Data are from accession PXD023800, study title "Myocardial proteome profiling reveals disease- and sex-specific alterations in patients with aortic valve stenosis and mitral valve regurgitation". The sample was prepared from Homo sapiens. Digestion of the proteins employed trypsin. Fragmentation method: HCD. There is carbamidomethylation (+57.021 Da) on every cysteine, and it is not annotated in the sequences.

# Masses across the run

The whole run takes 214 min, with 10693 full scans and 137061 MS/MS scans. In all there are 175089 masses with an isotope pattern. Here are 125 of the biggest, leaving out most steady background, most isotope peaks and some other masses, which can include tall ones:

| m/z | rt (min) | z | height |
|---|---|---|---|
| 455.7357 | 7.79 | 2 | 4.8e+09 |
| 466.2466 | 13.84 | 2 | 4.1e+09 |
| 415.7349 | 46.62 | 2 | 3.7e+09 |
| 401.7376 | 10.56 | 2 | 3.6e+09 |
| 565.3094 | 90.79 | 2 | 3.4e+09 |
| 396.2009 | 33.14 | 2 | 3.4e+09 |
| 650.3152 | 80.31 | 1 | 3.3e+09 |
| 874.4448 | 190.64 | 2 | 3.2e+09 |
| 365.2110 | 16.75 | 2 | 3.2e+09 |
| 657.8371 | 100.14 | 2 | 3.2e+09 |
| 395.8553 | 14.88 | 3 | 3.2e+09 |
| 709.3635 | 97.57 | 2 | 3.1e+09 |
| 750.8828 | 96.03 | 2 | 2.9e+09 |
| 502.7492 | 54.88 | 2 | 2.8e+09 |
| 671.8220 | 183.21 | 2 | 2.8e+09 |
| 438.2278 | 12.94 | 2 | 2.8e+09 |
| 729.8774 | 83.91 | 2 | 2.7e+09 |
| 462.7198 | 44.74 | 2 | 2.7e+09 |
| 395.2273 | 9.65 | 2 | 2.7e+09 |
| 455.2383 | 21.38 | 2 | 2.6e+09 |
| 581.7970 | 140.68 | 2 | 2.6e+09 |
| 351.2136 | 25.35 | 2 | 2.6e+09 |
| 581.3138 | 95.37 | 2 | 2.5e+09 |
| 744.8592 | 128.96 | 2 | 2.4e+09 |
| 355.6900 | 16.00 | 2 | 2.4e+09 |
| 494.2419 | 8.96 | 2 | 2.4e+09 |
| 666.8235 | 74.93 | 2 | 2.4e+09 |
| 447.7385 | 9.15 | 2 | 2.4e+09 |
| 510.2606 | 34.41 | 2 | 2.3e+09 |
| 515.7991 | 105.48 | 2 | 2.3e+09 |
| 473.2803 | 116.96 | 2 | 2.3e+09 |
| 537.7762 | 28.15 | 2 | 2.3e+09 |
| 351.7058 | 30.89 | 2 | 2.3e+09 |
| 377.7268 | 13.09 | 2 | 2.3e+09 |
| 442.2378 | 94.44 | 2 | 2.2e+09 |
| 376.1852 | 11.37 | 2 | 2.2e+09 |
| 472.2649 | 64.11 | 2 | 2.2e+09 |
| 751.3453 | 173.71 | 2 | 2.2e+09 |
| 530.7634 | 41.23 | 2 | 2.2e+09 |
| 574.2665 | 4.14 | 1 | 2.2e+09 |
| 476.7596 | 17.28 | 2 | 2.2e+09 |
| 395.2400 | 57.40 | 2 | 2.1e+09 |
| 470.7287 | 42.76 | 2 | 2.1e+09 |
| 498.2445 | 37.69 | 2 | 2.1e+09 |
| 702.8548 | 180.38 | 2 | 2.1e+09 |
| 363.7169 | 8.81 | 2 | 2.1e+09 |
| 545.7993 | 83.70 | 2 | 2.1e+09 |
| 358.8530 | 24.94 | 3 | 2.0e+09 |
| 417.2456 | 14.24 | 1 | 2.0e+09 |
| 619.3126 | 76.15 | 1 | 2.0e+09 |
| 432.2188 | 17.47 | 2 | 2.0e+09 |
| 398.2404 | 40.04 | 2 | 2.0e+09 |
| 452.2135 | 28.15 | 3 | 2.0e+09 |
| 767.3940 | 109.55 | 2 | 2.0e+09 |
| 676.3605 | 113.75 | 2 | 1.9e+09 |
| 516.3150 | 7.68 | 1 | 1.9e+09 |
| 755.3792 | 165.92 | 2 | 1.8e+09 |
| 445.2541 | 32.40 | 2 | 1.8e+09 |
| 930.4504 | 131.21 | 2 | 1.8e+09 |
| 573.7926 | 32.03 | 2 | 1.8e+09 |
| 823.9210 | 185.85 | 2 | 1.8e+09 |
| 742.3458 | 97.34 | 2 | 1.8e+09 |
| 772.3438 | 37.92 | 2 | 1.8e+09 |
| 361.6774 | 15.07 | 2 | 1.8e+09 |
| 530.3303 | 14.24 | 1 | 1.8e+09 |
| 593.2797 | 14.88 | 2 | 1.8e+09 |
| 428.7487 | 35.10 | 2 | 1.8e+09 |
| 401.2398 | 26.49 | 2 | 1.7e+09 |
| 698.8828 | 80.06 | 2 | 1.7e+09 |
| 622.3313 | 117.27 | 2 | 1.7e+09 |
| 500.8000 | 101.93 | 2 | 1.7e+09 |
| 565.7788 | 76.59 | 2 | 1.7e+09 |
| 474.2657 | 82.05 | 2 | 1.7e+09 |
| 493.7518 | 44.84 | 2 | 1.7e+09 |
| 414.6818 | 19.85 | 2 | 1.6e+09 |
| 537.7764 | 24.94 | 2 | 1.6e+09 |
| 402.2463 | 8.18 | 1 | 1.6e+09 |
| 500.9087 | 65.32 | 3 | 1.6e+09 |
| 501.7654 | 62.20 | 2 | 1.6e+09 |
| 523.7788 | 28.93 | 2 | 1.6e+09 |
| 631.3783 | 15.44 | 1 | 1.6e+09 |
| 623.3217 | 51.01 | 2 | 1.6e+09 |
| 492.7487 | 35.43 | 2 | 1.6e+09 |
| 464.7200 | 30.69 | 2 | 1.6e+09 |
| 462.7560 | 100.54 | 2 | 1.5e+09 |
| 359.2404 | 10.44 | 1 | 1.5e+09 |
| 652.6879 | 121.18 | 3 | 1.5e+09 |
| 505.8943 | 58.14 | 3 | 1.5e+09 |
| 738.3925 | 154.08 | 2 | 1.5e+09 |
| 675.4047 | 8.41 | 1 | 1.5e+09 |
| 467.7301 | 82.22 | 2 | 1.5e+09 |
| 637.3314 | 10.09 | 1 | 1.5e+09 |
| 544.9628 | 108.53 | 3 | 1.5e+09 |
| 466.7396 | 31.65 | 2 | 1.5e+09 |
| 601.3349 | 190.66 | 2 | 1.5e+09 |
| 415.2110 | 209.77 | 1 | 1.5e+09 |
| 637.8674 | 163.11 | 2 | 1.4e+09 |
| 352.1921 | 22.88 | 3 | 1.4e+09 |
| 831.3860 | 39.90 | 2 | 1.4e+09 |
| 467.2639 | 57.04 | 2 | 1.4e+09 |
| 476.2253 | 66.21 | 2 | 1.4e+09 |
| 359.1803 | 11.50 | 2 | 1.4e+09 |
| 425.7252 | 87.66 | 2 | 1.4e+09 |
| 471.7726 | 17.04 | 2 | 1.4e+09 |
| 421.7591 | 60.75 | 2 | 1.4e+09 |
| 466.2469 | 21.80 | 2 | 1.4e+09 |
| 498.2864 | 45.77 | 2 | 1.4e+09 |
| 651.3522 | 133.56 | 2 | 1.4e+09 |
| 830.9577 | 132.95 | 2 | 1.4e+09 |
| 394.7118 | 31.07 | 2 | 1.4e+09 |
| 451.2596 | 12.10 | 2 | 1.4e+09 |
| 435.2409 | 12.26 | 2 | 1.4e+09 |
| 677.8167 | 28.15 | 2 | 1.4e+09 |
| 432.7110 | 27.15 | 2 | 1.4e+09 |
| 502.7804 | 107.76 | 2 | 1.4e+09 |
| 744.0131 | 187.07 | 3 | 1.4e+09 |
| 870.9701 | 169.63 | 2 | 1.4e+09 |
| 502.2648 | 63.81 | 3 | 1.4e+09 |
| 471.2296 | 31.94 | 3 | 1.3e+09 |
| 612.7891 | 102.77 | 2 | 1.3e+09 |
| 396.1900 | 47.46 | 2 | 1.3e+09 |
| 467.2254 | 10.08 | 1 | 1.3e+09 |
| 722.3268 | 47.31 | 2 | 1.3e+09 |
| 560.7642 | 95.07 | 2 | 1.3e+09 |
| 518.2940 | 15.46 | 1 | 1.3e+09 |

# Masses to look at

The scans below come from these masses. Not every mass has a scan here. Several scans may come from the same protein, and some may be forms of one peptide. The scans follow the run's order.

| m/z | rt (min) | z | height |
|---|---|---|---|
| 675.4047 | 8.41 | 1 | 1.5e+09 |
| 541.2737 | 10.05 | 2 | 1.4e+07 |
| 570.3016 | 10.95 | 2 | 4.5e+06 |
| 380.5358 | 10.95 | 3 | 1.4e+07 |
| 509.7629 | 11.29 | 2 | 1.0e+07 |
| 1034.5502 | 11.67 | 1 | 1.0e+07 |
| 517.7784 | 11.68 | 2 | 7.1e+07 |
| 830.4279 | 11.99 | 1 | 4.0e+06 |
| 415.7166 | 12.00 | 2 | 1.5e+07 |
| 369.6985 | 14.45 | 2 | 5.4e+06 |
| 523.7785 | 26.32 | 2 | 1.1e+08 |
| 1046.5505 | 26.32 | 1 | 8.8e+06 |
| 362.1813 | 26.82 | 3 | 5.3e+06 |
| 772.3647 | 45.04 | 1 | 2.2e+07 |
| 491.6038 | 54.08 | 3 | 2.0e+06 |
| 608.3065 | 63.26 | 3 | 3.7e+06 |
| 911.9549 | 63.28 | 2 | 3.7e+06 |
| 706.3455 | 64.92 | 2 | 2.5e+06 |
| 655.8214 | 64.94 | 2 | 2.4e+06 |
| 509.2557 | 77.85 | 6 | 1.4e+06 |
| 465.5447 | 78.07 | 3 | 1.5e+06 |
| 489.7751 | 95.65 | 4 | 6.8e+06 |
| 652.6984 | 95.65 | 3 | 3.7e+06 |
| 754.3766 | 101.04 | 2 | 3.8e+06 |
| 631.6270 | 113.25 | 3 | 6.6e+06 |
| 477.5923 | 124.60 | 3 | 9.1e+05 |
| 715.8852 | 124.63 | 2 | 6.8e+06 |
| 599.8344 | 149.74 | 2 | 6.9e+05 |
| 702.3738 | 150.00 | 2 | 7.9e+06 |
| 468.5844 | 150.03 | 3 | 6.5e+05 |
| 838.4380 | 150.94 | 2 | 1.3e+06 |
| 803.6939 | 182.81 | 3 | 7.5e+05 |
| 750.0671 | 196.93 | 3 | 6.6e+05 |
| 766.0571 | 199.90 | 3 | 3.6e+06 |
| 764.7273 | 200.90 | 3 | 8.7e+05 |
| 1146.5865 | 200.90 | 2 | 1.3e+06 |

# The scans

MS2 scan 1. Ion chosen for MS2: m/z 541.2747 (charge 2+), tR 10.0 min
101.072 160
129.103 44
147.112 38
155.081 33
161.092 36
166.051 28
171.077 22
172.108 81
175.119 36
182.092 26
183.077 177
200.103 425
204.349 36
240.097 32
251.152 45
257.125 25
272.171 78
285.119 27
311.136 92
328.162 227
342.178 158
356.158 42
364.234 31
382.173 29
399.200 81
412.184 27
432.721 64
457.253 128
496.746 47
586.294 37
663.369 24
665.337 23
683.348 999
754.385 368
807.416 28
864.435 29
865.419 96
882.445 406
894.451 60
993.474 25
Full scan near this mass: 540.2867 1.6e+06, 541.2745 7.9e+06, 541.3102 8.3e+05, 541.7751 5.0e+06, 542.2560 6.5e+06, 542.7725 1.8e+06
Peaks accounted for:
- 101.072: imm. Q
- 172.108: a2
- 175.119: y1
- 182.092: b2-H2O
- 183.077: b2-NH3
- 200.103: b2
- 257.125: internal QQ
- 272.171: y2
- 311.136: b3-NH3
- 328.162: b3
- 342.178: y6 2+
- 382.173: b4-NH3
- 399.200: b4
- 412.184: internal PEGQ
- 432.721: y8-H2O 2+
- 457.253: y4
- 496.746: y9-H2O 2+
- 586.294: y5
- 665.337: y6-H2O
- 683.348: y6
- 754.385: y7
- 864.435: y8-H2O
- 865.419: y8-NH3
- 882.445: y8
- 993.474: y9-NH3
Match: AQQAPEGQPR
P(correct): 99%

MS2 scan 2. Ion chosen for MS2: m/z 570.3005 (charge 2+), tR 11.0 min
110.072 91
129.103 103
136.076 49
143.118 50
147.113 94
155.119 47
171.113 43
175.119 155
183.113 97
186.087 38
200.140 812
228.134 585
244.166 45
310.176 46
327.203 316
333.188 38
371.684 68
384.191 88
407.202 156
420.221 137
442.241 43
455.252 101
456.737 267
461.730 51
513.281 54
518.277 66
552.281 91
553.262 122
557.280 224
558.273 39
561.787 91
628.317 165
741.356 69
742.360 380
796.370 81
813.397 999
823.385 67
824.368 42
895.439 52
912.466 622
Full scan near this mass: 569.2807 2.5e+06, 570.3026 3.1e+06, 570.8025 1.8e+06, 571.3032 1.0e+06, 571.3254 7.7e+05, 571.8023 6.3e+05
Peaks accounted for:
- 110.072: imm. H
- 143.118: internal VA-CO
- 171.113: internal VA
- 175.119: y1
- 186.087: internal AN
- 200.140: a2
- 228.134: b2
- 310.176: b3-NH3
- 327.203: b3
- 333.188: y3
- 371.684: y7 2+
- 407.202: y8 2+
- 420.221: y4
- 456.737: y9 2+
- 513.281: y10 2+
- 557.280: y5
- 561.787: prec-NH3 2+
- 628.317: y6
- 742.360: y7
- 796.370: y8-NH3
- 813.397: y8
- 895.439: y9-NH3
- 912.466: y9
Match: NLVANAHSSAR
P(correct): 99%

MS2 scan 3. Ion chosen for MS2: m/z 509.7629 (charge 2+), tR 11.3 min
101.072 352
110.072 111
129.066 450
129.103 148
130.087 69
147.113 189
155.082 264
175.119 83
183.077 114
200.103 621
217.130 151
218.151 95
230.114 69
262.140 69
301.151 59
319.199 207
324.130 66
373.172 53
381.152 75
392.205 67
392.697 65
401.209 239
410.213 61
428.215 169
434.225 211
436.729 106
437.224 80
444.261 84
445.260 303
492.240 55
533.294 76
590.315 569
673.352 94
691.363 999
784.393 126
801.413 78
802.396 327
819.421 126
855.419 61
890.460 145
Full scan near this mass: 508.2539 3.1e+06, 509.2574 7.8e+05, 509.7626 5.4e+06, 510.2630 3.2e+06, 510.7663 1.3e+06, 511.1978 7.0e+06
Peaks accounted for:
- 101.072: a2
- 129.066: b2
- 129.103: y1-H2O
- 130.087: y1-NH3
- 147.113: y1
- 200.103: b3
- 218.151: y2
- 230.114: internal QT
- 301.151: internal AQT
- 319.199: y3
- 373.172: internal TGVD
- 401.209: y8-H2O 2+
- 410.213: y8 2+
- 434.225: y4
- 436.729: y9-H2O 2+
- 437.224: y9-NH3 2+
- 533.294: y5
- 590.315: y6
- 673.352: y7-H2O
- 691.363: y7
- 801.413: y8-H2O
- 802.396: y8-NH3
- 819.421: y8
- 890.460: y9
Match: GAAQTGVDTAK
P(correct): 99%

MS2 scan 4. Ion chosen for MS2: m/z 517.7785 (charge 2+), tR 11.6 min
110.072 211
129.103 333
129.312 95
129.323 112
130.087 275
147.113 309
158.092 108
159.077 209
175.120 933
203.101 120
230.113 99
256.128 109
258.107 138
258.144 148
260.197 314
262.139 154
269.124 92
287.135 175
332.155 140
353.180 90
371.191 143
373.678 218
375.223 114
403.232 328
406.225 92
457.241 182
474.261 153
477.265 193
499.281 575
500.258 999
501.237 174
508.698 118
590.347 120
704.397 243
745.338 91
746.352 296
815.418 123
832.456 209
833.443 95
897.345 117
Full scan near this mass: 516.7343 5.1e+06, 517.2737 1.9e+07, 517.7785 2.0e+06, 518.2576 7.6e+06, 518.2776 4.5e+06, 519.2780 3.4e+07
Peaks accounted for:
- 129.103: y1-H2O
- 130.087: y1-NH3
- 147.113: y1
- 203.101: b2
- 406.225: y4
- 477.265: y5
- 590.347: y6
- 704.397: y7
- 815.418: y8-NH3
- 832.456: y8
Match: TTQNIATGTK
P(correct): 99%

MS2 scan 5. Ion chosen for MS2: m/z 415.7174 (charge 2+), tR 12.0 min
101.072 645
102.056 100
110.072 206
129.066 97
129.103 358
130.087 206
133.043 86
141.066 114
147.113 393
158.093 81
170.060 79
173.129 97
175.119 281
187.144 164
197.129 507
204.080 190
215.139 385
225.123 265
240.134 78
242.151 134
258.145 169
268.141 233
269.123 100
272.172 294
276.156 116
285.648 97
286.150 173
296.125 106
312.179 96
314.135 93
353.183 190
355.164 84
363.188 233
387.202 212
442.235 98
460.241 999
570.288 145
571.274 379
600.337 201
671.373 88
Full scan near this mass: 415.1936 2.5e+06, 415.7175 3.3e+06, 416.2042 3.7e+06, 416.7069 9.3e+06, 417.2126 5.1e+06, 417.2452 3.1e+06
Peaks accounted for:
- 101.072: imm. Q
- 102.056: a1
- 129.103: y1-H2O
- 130.087: y1-NH3
- 147.113: y1
- 215.139: a2
- 225.123: b2-H2O
- 242.151: internal LQ
- 258.145: y2-H2O
- 276.156: y2
- 285.648: y5-H2O 2+
- 296.125: internal PSE-H2O
- 314.135: internal PSE
- 353.183: b3-H2O
- 363.188: y3
- 442.235: y4-H2O
- 460.241: y4
- 570.288: y5-H2O
- 571.274: y5-NH3
Match: ELQPSEK
P(correct): 95%

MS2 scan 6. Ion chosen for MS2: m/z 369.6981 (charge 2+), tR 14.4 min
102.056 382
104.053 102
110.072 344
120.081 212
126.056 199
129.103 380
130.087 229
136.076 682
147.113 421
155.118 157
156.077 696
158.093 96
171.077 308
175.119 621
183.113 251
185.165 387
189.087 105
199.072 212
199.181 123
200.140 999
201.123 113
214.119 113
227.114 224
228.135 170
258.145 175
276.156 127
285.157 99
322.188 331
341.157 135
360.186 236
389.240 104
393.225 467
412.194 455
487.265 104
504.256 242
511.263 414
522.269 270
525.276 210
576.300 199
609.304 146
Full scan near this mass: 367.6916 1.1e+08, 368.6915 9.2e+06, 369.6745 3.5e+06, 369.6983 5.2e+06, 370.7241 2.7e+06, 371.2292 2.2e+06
Relative to scan 2, this peptide measures about 401.20 Da lighter. The peaks in common include scan 2's b2. Shifted by that mass: that scan's y5 to 156.077 (y1 here), y6 to 227.114 (y2 here), y7 to 341.157 (y3 here), y8 to 412.194 (y4 here), y9 to 511.263 (y5 here).
Peaks accounted for:
- 110.072: imm. H
- 156.077: y1
- 200.140: a2
- 227.114: y2
- 228.135: b2
- 285.157: internal VAN
- 341.157: y3
- 412.194: y4
- 511.263: y5
Match: NLVANAH
P(correct): 99%

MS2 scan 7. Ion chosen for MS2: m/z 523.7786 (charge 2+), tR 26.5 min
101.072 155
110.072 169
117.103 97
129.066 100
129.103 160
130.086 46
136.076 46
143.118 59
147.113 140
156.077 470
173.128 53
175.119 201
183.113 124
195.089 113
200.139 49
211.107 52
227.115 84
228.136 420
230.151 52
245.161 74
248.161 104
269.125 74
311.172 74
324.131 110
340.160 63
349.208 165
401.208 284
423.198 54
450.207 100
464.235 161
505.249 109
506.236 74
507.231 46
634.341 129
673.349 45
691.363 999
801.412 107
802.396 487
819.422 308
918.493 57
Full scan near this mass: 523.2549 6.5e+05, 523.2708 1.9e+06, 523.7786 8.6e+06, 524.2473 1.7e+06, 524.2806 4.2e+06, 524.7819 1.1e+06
Peaks accounted for:
- 101.072: a2
- 129.066: b2
- 129.103: y1-H2O
- 130.086: y1-NH3
- 147.113: y1
- 200.139: a3
- 228.136: b3
- 230.151: y2-H2O
- 248.161: y2
- 349.208: y3
- 401.208: y8-H2O 2+
- 464.235: y4
- 634.341: y6
- 673.349: y7-H2O
- 691.363: y7
- 801.412: y8-H2O
- 802.396: y8-NH3
- 819.422: y8
- 918.493: y9
Match: GAVQGGLDTTK
P(correct): 99%

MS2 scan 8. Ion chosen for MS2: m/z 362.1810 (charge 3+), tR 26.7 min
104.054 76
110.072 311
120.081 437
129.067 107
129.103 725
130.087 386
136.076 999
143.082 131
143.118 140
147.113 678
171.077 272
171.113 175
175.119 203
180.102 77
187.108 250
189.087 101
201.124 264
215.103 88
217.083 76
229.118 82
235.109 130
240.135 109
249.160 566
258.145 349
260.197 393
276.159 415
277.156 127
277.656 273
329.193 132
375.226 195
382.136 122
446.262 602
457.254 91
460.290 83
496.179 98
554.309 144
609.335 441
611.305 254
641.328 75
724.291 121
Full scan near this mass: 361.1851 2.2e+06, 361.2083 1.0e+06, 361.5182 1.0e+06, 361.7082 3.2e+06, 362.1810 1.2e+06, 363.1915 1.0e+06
Peaks accounted for:
- 104.054: imm. M
- 120.081: imm. F
- 129.103: y1-H2O
- 130.087: y1-NH3
- 147.113: y1
- 189.087: a2
- 217.083: b2
- 260.197: y2
- 277.656: y4 2+
- 554.309: y4
- 641.328: y5
Match: TDNISFM[Oxidation]LK
P(correct): 90%

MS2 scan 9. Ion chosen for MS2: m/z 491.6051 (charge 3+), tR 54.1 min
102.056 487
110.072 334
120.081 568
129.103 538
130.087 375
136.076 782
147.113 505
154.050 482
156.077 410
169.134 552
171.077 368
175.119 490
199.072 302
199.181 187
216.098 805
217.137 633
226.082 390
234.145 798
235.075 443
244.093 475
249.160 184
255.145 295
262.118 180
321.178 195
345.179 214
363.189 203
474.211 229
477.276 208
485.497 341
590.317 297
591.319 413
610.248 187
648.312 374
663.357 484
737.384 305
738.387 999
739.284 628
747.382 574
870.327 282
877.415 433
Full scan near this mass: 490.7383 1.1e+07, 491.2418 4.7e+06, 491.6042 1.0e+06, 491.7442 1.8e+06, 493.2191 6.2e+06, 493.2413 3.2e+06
Peaks accounted for:
- 110.072: imm. H
- 156.077: y1
- 199.181: a2
- 255.145: y2
- 663.357: b6
Match: IIHGNQIATNGVVH
P(correct): 60%

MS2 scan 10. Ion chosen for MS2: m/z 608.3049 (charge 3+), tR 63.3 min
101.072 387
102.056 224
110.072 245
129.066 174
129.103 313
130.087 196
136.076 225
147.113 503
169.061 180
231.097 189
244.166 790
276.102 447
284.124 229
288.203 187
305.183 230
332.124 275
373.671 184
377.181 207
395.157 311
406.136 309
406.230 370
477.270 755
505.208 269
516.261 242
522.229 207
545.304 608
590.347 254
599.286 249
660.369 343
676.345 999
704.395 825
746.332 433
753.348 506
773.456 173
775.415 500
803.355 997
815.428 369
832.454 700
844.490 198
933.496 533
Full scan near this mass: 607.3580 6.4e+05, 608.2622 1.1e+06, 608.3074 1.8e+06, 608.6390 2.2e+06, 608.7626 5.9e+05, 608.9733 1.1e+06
Compared with scan 4, this peptide measures about 788.35 Da heavier. Shared peaks include scan 4's y1, y4, y5, y6, y7 and y8.
Peaks accounted for:
- 101.072: a2
- 129.066: b2
- 129.103: y1-H2O
- 130.087: y1-NH3
- 147.113: y1
- 276.102: b3
- 305.183: y3
- 406.230: y4
- 477.270: y5
- 505.208: b5
- 590.347: y6
- 704.395: y7
- 815.428: y8-NH3
- 832.454: y8
- 933.496: y9
Match: GAM[Oxidation]QTGLNTTQNIATGTK
P(correct): 99%

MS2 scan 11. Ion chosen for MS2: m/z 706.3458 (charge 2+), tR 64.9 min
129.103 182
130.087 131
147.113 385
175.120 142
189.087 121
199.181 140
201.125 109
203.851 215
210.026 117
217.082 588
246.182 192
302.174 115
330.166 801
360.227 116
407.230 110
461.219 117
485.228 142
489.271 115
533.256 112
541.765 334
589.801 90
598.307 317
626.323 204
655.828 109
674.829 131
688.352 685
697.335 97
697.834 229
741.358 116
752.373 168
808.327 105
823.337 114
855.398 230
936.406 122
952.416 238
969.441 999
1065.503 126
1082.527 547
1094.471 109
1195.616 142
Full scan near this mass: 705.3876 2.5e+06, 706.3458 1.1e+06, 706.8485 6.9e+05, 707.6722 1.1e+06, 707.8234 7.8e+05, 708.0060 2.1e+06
Peaks accounted for:
- 129.103: y1-H2O
- 130.087: y1-NH3
- 147.113: y1
- 189.087: a2
- 217.082: b2
- 246.182: y2
- 302.174: a3
- 330.166: b3
- 360.227: y3
- 485.228: y8 2+
- 489.271: y4
- 533.256: y9-NH3 2+
- 541.765: y9 2+
- 589.801: y10-NH3 2+
- 598.307: y10 2+
- 626.323: y5
- 655.828: y11 2+
- 697.335: prec-H2O 2+
- 697.834: prec-NH3 2+
- 741.358: y6
- 855.398: y7
- 952.416: y8-NH3
- 969.441: y8
- 1065.503: y9-NH3
- 1082.527: y9
- 1195.616: y10
Match: TDIINNDHENVK
P(correct): 99%

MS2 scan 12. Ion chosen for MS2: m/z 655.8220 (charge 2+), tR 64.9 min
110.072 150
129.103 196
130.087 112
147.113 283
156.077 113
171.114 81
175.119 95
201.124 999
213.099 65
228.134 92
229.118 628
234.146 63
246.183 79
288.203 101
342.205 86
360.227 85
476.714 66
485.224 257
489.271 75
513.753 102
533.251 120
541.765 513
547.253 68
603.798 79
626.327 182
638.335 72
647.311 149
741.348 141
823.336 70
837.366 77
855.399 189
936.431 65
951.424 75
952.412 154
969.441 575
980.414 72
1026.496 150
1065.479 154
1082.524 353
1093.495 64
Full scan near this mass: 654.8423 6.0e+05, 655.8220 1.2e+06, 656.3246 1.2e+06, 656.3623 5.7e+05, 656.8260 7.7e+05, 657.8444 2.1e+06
Compared with scan 11, the neutral mass is about 101.05 Da lighter. The two peak together, so the shorter may have broken off the longer in the ion source. The peaks in common include scan 11's y4, y5, y6, y7, y8, y8 2+, y9 and y9 2+. Shifted by that mass: scan 11's b3 to 229.118 (b2 here).
Peaks accounted for:
- 110.072: imm. H
- 129.103: y1-H2O
- 130.087: y1-NH3
- 147.113: y1
- 201.124: a2
- 228.134: internal IN
- 229.118: b2
- 246.183: y2
- 342.205: b3
- 360.227: y3
- 476.714: y8-NH3 2+
- 485.224: y8 2+
- 489.271: y4
- 533.251: y9-NH3 2+
- 541.765: y9 2+
- 626.327: y5
- 647.311: prec-NH3 2+
- 741.348: y6
- 855.399: y7
- 951.424: b8
- 952.412: y8-NH3
- 969.441: y8
- 1065.479: b9
- 1082.524: y9
Match: DIINNDHENVK
P(correct): 99%

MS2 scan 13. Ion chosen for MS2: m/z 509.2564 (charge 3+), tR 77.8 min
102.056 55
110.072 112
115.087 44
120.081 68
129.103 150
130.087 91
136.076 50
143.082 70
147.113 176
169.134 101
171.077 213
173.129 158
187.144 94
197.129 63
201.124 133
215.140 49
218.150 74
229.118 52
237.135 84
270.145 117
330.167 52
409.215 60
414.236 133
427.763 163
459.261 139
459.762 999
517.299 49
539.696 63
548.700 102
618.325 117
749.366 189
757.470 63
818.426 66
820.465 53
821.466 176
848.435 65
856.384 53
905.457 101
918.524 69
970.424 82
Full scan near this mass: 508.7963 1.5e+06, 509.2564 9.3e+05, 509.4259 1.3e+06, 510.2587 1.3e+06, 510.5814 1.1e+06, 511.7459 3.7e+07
Peaks accounted for:
- 102.056: imm. E
- 110.072: imm. H
- 129.103: y1-H2O
- 130.087: y1-NH3
- 147.113: y1
- 187.144: a2
- 197.129: b2-H2O
- 215.140: b2
- 330.167: b3
- 856.384: y7
- 970.424: y8
Match: LTDIINN[Deamidated]DHENVK
P(correct): 55%
Other candidates: LTDIINNDHEN[Deamidated]VK - 25%

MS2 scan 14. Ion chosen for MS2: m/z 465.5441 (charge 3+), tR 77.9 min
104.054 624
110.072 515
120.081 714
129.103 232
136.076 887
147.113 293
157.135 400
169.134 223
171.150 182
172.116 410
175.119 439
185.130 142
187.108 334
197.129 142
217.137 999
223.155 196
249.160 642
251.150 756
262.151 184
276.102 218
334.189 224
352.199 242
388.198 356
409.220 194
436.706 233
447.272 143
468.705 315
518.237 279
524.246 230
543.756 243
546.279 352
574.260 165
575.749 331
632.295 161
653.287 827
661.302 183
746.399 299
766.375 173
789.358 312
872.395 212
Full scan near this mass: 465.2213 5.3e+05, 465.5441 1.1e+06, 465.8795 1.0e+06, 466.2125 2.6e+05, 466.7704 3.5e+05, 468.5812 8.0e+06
Peaks accounted for:
- 104.054: imm. M
- 110.072: imm. H
- 120.081: imm. F
- 175.119: y1
- 217.137: a2
- 262.151: y2
- 276.102: internal M[Oxidation]Q
- 409.220: y3
- 436.706: y7-CH4SO 2+
- 468.705: y7 2+
- 518.237: y8 2+
- 543.756: y9-CH4SO 2+
- 546.279: y4
- 575.749: y9 2+
- 632.295: y10 2+
- 661.302: y5
- 789.358: y6
Match: MLDVM[Oxidation]QDHFSR
P(correct): 99%

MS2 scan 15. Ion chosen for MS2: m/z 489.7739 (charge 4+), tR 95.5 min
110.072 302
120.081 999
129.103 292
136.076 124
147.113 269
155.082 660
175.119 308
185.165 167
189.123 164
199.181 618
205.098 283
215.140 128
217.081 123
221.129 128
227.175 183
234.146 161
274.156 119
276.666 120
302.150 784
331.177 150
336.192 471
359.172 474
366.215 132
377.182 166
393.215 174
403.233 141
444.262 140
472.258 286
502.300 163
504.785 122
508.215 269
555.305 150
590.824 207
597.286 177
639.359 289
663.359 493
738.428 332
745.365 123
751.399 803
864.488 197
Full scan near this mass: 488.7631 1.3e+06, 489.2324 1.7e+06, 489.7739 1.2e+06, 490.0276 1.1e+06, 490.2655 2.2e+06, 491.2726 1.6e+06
Peaks accounted for:
- 110.072: imm. H
- 175.119: y1
- 199.181: a2
- 227.175: b2
- 403.233: y3
- 502.300: y4
- 504.785: y9 2+
- 555.305: y10 2+
- 590.824: y11 2+
- 639.359: y5
- 663.359: b6
- 738.428: y6
Match: IIHGNQIATNGVVHVIDR
P(correct): 99%

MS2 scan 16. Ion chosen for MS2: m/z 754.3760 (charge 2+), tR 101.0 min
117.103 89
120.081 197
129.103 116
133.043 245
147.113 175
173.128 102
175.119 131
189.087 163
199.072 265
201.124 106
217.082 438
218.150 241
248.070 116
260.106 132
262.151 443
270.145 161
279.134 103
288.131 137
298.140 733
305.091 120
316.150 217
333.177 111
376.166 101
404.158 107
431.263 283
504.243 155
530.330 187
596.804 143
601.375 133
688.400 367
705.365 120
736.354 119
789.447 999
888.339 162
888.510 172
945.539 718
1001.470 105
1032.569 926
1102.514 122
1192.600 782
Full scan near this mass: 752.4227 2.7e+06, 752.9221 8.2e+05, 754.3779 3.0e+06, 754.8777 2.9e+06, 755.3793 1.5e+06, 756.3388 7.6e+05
Peaks accounted for:
- 129.103: y1-H2O
- 133.043: imm. C(cam)
- 147.113: y1
- 189.087: a2
- 199.072: b2-H2O
- 201.124: y2-NH3
- 217.082: b2
- 218.150: y2
- 248.070: internal CS
- 260.106: internal VC
- 298.140: b3-H2O
- 305.091: internal CSG
- 316.150: b3
- 404.158: internal VCSG
- 431.263: y4
- 530.330: y5
- 596.804: y12 2+
- 688.400: y7
- 789.447: y8
- 888.510: y9
- 945.539: y10
- 1032.569: y11
- 1192.600: y12
Match: DTVCSGVTSAVNVAK
P(correct): 99%

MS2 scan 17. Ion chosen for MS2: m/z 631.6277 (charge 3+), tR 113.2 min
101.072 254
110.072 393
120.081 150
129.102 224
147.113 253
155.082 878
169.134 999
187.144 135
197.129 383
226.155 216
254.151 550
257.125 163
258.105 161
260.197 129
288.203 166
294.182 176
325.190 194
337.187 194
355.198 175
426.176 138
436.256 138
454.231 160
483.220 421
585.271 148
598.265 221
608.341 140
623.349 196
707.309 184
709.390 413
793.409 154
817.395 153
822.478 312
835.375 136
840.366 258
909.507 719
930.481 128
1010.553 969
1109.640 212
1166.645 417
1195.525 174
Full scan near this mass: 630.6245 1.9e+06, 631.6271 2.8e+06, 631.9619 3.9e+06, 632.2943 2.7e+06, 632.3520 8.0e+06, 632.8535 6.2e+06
Peaks accounted for:
- 101.072: imm. Q
- 110.072: imm. H
- 169.134: a2
- 197.129: b2
- 257.125: y2
- 325.190: b3
- 454.231: b4
- 483.220: y4
- 585.271: b5
- 598.265: y10 2+
- 707.309: y6
- 835.375: y7
- 840.366: y14-NH3 2+
- 1195.525: y10
Match: PVQEMLSCLQSHPEHT
P(correct): 99%

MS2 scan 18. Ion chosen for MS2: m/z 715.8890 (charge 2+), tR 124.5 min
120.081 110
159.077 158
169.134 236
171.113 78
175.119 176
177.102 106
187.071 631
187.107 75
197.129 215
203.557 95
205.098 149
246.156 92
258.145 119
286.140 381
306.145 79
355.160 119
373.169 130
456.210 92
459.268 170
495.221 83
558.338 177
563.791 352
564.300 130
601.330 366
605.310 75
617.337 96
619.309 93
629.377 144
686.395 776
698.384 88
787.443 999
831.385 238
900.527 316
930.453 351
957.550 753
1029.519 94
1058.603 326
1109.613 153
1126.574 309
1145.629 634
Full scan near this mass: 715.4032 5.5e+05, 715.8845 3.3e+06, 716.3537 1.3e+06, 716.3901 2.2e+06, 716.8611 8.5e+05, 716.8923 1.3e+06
Peaks accounted for:
- 159.077: a2
- 171.113: internal AV
- 175.119: y1
- 187.071: b2
- 187.107: internal VS
- 246.156: y2
- 258.145: a3
- 286.140: b3
- 355.160: b4-H2O
- 373.169: b4
- 456.210: b5-H2O
- 459.268: y4
- 558.338: y5
- 629.377: y6
- 686.395: y7
- 787.443: y8
- 900.527: y9
- 957.550: y10
- 1058.603: y11
- 1145.629: y12
Match: DAVSTGLTGAVNVAR
P(correct): 90%
Likely co-fragmented peptide: GFTPVVDDPVTER, 2+, precursor 716.36. Ions: b2 205.098, b3 306.145, y5 601.330, b8 831.385, y8 930.453, y9 1029.519, y10 1126.574

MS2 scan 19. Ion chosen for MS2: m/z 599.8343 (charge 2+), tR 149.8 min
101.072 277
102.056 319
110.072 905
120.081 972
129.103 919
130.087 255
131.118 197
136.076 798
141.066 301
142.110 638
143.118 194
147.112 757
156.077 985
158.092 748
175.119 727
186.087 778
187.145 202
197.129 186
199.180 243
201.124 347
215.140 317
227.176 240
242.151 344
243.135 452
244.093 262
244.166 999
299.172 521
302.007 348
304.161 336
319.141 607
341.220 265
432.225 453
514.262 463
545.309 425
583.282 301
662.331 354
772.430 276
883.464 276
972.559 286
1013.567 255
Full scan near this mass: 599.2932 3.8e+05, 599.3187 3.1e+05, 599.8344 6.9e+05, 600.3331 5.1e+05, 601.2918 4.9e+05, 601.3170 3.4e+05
Peaks accounted for:
- 101.072: imm. Q
- 110.072: imm. H
- 136.076: imm. Y
- 156.077: y1
- 158.092: a2
- 186.087: b2
- 299.172: b3
- 319.141: y2
- 341.220: internal NII
- 432.225: y3
- 545.309: y4
- 772.430: y6
- 883.464: y7-NH3
Match: NALQNIILYH
P(correct): 99%

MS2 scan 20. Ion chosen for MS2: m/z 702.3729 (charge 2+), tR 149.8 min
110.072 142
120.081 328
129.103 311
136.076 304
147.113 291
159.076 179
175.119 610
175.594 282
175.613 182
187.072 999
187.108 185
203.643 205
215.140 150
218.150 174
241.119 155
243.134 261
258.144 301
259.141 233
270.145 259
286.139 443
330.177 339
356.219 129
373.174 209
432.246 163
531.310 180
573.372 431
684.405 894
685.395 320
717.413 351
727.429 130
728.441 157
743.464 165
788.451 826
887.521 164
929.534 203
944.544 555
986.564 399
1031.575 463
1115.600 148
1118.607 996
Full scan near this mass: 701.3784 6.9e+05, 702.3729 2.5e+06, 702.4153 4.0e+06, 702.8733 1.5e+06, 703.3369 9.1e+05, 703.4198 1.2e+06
Peaks accounted for:
- 129.103: y1-H2O
- 147.113: y1
- 159.076: a2
- 187.072: b2
- 187.108: internal VS
- 218.150: y2
- 258.144: a3
- 286.139: b3
- 373.174: b4
- 432.246: y4
- 531.310: y5
- 717.413: y7
- 788.451: y8
- 887.521: y9
- 944.544: y10
- 1031.575: y11
- 1118.607: y12
Match: DAVSSGVASVVDVAK
P(correct): 99%

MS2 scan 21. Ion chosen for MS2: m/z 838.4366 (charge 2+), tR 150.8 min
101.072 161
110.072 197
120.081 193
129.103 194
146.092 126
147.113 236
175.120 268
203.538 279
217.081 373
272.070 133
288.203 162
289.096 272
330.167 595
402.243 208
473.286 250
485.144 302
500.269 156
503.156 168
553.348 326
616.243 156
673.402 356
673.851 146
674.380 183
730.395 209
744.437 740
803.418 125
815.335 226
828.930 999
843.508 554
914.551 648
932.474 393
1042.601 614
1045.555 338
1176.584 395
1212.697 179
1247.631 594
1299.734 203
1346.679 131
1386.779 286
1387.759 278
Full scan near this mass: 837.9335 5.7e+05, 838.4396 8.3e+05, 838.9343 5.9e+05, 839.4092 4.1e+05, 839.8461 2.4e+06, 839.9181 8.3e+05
Peaks accounted for:
- 129.103: y1-H2O
- 147.113: y1
- 217.081: b2
- 330.167: b3
- 500.269: b5
- 673.851: y11 2+
- 674.380: y5
- 730.395: y12 2+
- 803.418: y6
- 932.474: y7
- 1045.555: y8
- 1176.584: y9
- 1247.631: y10
- 1346.679: y11
Match: SELVAMLEEEELRK
P(correct): 99%
Likely co-fragmented peptide: QCSSGLQAVASIAGGIR, 2+, precursor 837.93. Ions: y1 175.120, y2 288.203, b2 289.096, y4 402.243, y7 673.402, y8 744.437, y9 843.508, y11 1042.601, y13 1212.697, y14 1299.734

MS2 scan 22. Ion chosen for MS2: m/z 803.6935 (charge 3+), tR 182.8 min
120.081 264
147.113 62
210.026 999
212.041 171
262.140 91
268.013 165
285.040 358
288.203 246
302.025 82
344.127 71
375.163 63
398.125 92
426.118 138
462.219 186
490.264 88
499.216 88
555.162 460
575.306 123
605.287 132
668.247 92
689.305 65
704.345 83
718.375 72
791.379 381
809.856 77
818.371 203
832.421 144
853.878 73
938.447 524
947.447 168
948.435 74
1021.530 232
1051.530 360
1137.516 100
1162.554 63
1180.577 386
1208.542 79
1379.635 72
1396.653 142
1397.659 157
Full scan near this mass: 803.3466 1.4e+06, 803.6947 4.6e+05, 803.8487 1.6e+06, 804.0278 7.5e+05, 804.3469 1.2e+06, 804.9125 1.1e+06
Peaks accounted for:
- 120.081: imm. F
- 288.203: y2
- 375.163: b4-H2O
- 490.264: y4
- 499.216: internal PSNEA
- 605.287: y5
- 718.375: y6
- 809.856: y14-NH3 2+
- 818.371: y14 2+
- 832.421: y7
- 853.878: y15 2+
- 947.447: y8
- 1137.516: y9
- 1208.542: y10
Match: GSFTYFAPSNEAW[Trp->Kynurenin]DNLDSDIR
P(correct): 90%

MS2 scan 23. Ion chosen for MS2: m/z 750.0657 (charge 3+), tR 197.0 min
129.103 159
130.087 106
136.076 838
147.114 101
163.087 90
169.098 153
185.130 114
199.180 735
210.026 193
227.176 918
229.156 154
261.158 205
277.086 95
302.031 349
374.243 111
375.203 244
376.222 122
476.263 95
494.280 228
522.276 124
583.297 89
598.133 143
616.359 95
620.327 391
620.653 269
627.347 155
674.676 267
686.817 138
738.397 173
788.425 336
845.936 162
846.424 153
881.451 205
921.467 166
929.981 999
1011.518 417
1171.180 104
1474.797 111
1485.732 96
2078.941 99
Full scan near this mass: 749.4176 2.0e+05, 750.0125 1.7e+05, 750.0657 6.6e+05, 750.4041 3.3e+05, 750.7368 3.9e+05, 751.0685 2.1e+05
Peaks accounted for:
- 129.103: y1-H2O
- 130.087: y1-NH3
- 136.076: imm. Y
- 147.114: y1
- 169.098: internal PA
- 199.180: a2
- 227.176: b2
- 261.158: y2
- 374.243: y3
- 376.222: y6 2+
- 620.327: y17 3+
- 674.676: y18 3+
- 788.425: y14 2+
- 845.936: y15 2+
- 881.451: y16 2+
- 921.467: y17-NH3 2+
- 929.981: y17 2+
- 1011.518: y18 2+
- 1474.797: y13
Match: LLYPADTPVGNDQLLEILNK and a sodium ion in place of a proton (+21.982 Da), position not fixed by the fragments
P(correct): 90%

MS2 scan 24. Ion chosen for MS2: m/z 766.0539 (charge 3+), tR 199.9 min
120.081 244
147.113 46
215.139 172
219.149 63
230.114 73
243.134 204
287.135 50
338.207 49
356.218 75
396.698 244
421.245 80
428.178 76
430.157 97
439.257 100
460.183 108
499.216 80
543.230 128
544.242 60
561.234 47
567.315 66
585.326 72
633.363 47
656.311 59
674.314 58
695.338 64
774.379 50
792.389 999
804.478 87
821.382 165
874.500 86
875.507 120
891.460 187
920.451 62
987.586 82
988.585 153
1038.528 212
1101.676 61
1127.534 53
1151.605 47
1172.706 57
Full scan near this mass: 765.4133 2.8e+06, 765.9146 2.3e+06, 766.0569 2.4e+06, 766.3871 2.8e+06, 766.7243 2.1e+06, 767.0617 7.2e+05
Peaks accounted for:
- 120.081: imm. F
- 147.113: y1
- 215.139: a2
- 230.114: internal TQ
- 243.134: b2
- 338.207: b3-H2O
- 356.218: b3
- 396.698: y7 2+
- 428.178: internal PTND
- 439.257: b4-H2O
- 460.183: internal PGDW[Trp->Kynurenin]
- 499.216: internal PTNDA
- 561.234: internal PGDW[Trp->Kynurenin]T
- 567.315: b5-H2O
- 585.326: b5
- 674.314: internal PGDW[Trp->Kynurenin]TL
- 695.338: y6
- 774.379: y7-H2O
- 792.389: y7
- 891.460: y8
- 920.451: y16 2+
- 1038.528: y9
- 1127.534: b10-H2O
- 1151.605: y10
Match: ELLTQPGDW[Trp->Kynurenin]TLFVPTNDAFK
P(correct): 85%

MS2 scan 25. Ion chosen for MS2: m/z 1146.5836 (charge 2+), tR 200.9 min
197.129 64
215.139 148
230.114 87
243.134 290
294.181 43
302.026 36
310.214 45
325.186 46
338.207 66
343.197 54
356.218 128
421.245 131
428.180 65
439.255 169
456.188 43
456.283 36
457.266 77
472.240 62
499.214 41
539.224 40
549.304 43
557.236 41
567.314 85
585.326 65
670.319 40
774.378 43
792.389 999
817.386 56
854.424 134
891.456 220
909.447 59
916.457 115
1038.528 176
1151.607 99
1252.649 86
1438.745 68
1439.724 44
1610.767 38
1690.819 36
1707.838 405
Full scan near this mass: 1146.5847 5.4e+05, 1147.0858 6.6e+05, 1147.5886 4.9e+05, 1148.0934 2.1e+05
Against scan 24, this peptide measures about 3.99 Da lighter. Shared peaks include that scan's b2, b3, b5, y7, y8, y9 and y10.
Peaks accounted for:
- 197.129: internal VP
- 215.139: a2
- 230.114: internal TQ
- 243.134: b2
- 294.181: y2
- 325.186: internal LTQ-H2O
- 338.207: b3-H2O
- 343.197: internal LTQ
- 356.218: b3
- 428.180: internal PTND
- 439.255: b4-H2O
- 456.188: internal PGDW
- 456.283: internal LLTQ
- 457.266: b4
- 499.214: internal PTNDA
- 557.236: internal PGDWT
- 567.314: b5-H2O
- 585.326: b5
- 670.319: internal PGDWTL
- 774.378: y7-H2O
- 792.389: y7
- 854.424: b8
- 891.456: y8
- 909.447: y16-H2O 2+
- 1038.528: y9
- 1151.607: y10
- 1252.649: y11
- 1438.745: y12
- 1690.819: y15-NH3
- 1707.838: y15
Match: ELLTQPGDWTLFVPTNDAFK
P(correct): 99%

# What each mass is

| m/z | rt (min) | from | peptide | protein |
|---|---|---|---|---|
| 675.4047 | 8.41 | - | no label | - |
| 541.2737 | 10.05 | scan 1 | AQQAPEGQPR | PLIN4 |
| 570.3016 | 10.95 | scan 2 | NLVANAHSSAR | PLIN4 |
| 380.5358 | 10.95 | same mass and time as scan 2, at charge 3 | NLVANAHSSAR | PLIN4 |
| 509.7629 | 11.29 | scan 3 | GAAQTGVDTAK | PLIN4 |
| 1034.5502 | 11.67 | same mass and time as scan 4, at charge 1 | TTQNIATGTK | PLIN4 |
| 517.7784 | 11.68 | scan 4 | TTQNIATGTK | PLIN4 |
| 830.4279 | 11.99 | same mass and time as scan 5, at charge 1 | ELQPSEK | PLIN4 |
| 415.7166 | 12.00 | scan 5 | ELQPSEK | PLIN4 |
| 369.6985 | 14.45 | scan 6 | NLVANAH | PLIN4 |
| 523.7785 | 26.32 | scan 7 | GAVQGGLDTTK | PLIN4 |
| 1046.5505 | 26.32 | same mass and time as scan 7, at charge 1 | GAVQGGLDTTK | PLIN4 |
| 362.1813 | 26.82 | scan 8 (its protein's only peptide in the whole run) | TDNISFM[Oxidation]LK | JAK1 (rests on one peptide) |
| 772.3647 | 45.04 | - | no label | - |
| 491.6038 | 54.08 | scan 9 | IIHGNQIATNGVVH (uncertain) | POSTN, if the peptide is right |
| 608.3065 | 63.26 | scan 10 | GAM[Oxidation]QTGLNTTQNIATGTK | PLIN4 |
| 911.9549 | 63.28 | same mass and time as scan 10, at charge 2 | GAM[Oxidation]QTGLNTTQNIATGTK | PLIN4 |
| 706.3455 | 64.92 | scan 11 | TDIINNDHENVK | GPD1L |
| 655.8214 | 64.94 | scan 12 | DIINNDHENVK | GPD1L |
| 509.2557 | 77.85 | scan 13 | LTDIINN[Deamidated]DHENVK (uncertain) | GPD1L, if the peptide is right |
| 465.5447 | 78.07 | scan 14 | MLDVM[Oxidation]QDHFSR | CLU |
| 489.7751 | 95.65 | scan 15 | IIHGNQIATNGVVHVIDR | POSTN |
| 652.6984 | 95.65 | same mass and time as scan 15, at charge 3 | IIHGNQIATNGVVHVIDR | POSTN |
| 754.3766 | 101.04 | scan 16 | DTVCSGVTSAVNVAK | PLIN4 |
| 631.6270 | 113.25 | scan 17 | PVQEMLSCLQSHPEHT | GPD1L |
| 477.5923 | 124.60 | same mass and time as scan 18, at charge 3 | DAVSTGLTGAVNVAR | PLIN4 |
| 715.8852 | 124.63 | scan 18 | DAVSTGLTGAVNVAR | PLIN4 |
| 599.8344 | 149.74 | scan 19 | NALQNIILYH | POSTN |
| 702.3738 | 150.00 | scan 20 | DAVSSGVASVVDVAK | PLIN4 |
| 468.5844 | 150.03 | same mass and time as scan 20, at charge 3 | DAVSSGVASVVDVAK | PLIN4 |
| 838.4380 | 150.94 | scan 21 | SELVAMLEEEELRK | ARL1 |
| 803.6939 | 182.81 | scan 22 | GSFTYFAPSNEAW[Trp->Kynurenin]DNLDSDIR | POSTN |
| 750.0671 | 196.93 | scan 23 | LLYPADTPVGNDQLLEILNK, carrying a sodium ion in place of a proton (+21.982 Da) at an undetermined site | POSTN |
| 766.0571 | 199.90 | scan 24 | ELLTQPGDW[Trp->Kynurenin]TLFVPTNDAFK | POSTN |
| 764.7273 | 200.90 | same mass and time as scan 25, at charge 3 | ELLTQPGDWTLFVPTNDAFK | POSTN |
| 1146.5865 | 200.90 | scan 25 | ELLTQPGDWTLFVPTNDAFK | POSTN |

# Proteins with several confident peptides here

- Scans 1, 2, 3, 4, 5, 6, 7, 10, 16, 18 and 20: 11 peptides of Perilipin-4 (PLIN4, Q96Q06). These scans cover residues 34-44, 80-86, 104-118, 236-250, 416-433, 482-492, 533-547, 680-690 and 1238-1247 of its 1371 residues.
- Scans 11, 12 and 17: 3 peptides of Glycerol-3-phosphate dehydrogenase 1-like protein (GPD1L, Q8N335). These scans cover residues 53-64 and 336-351 of its 351 residues. Scan 13 may belong here too.
- Scans 15, 19, 22, 23, 24 and 25: 5 peptides of Periostin (POSTN, Q15063). These scans cover residues 130-150, 211-228, 523-542, 557-566 and 627-646 of its 836 residues. Scan 9 may belong here too.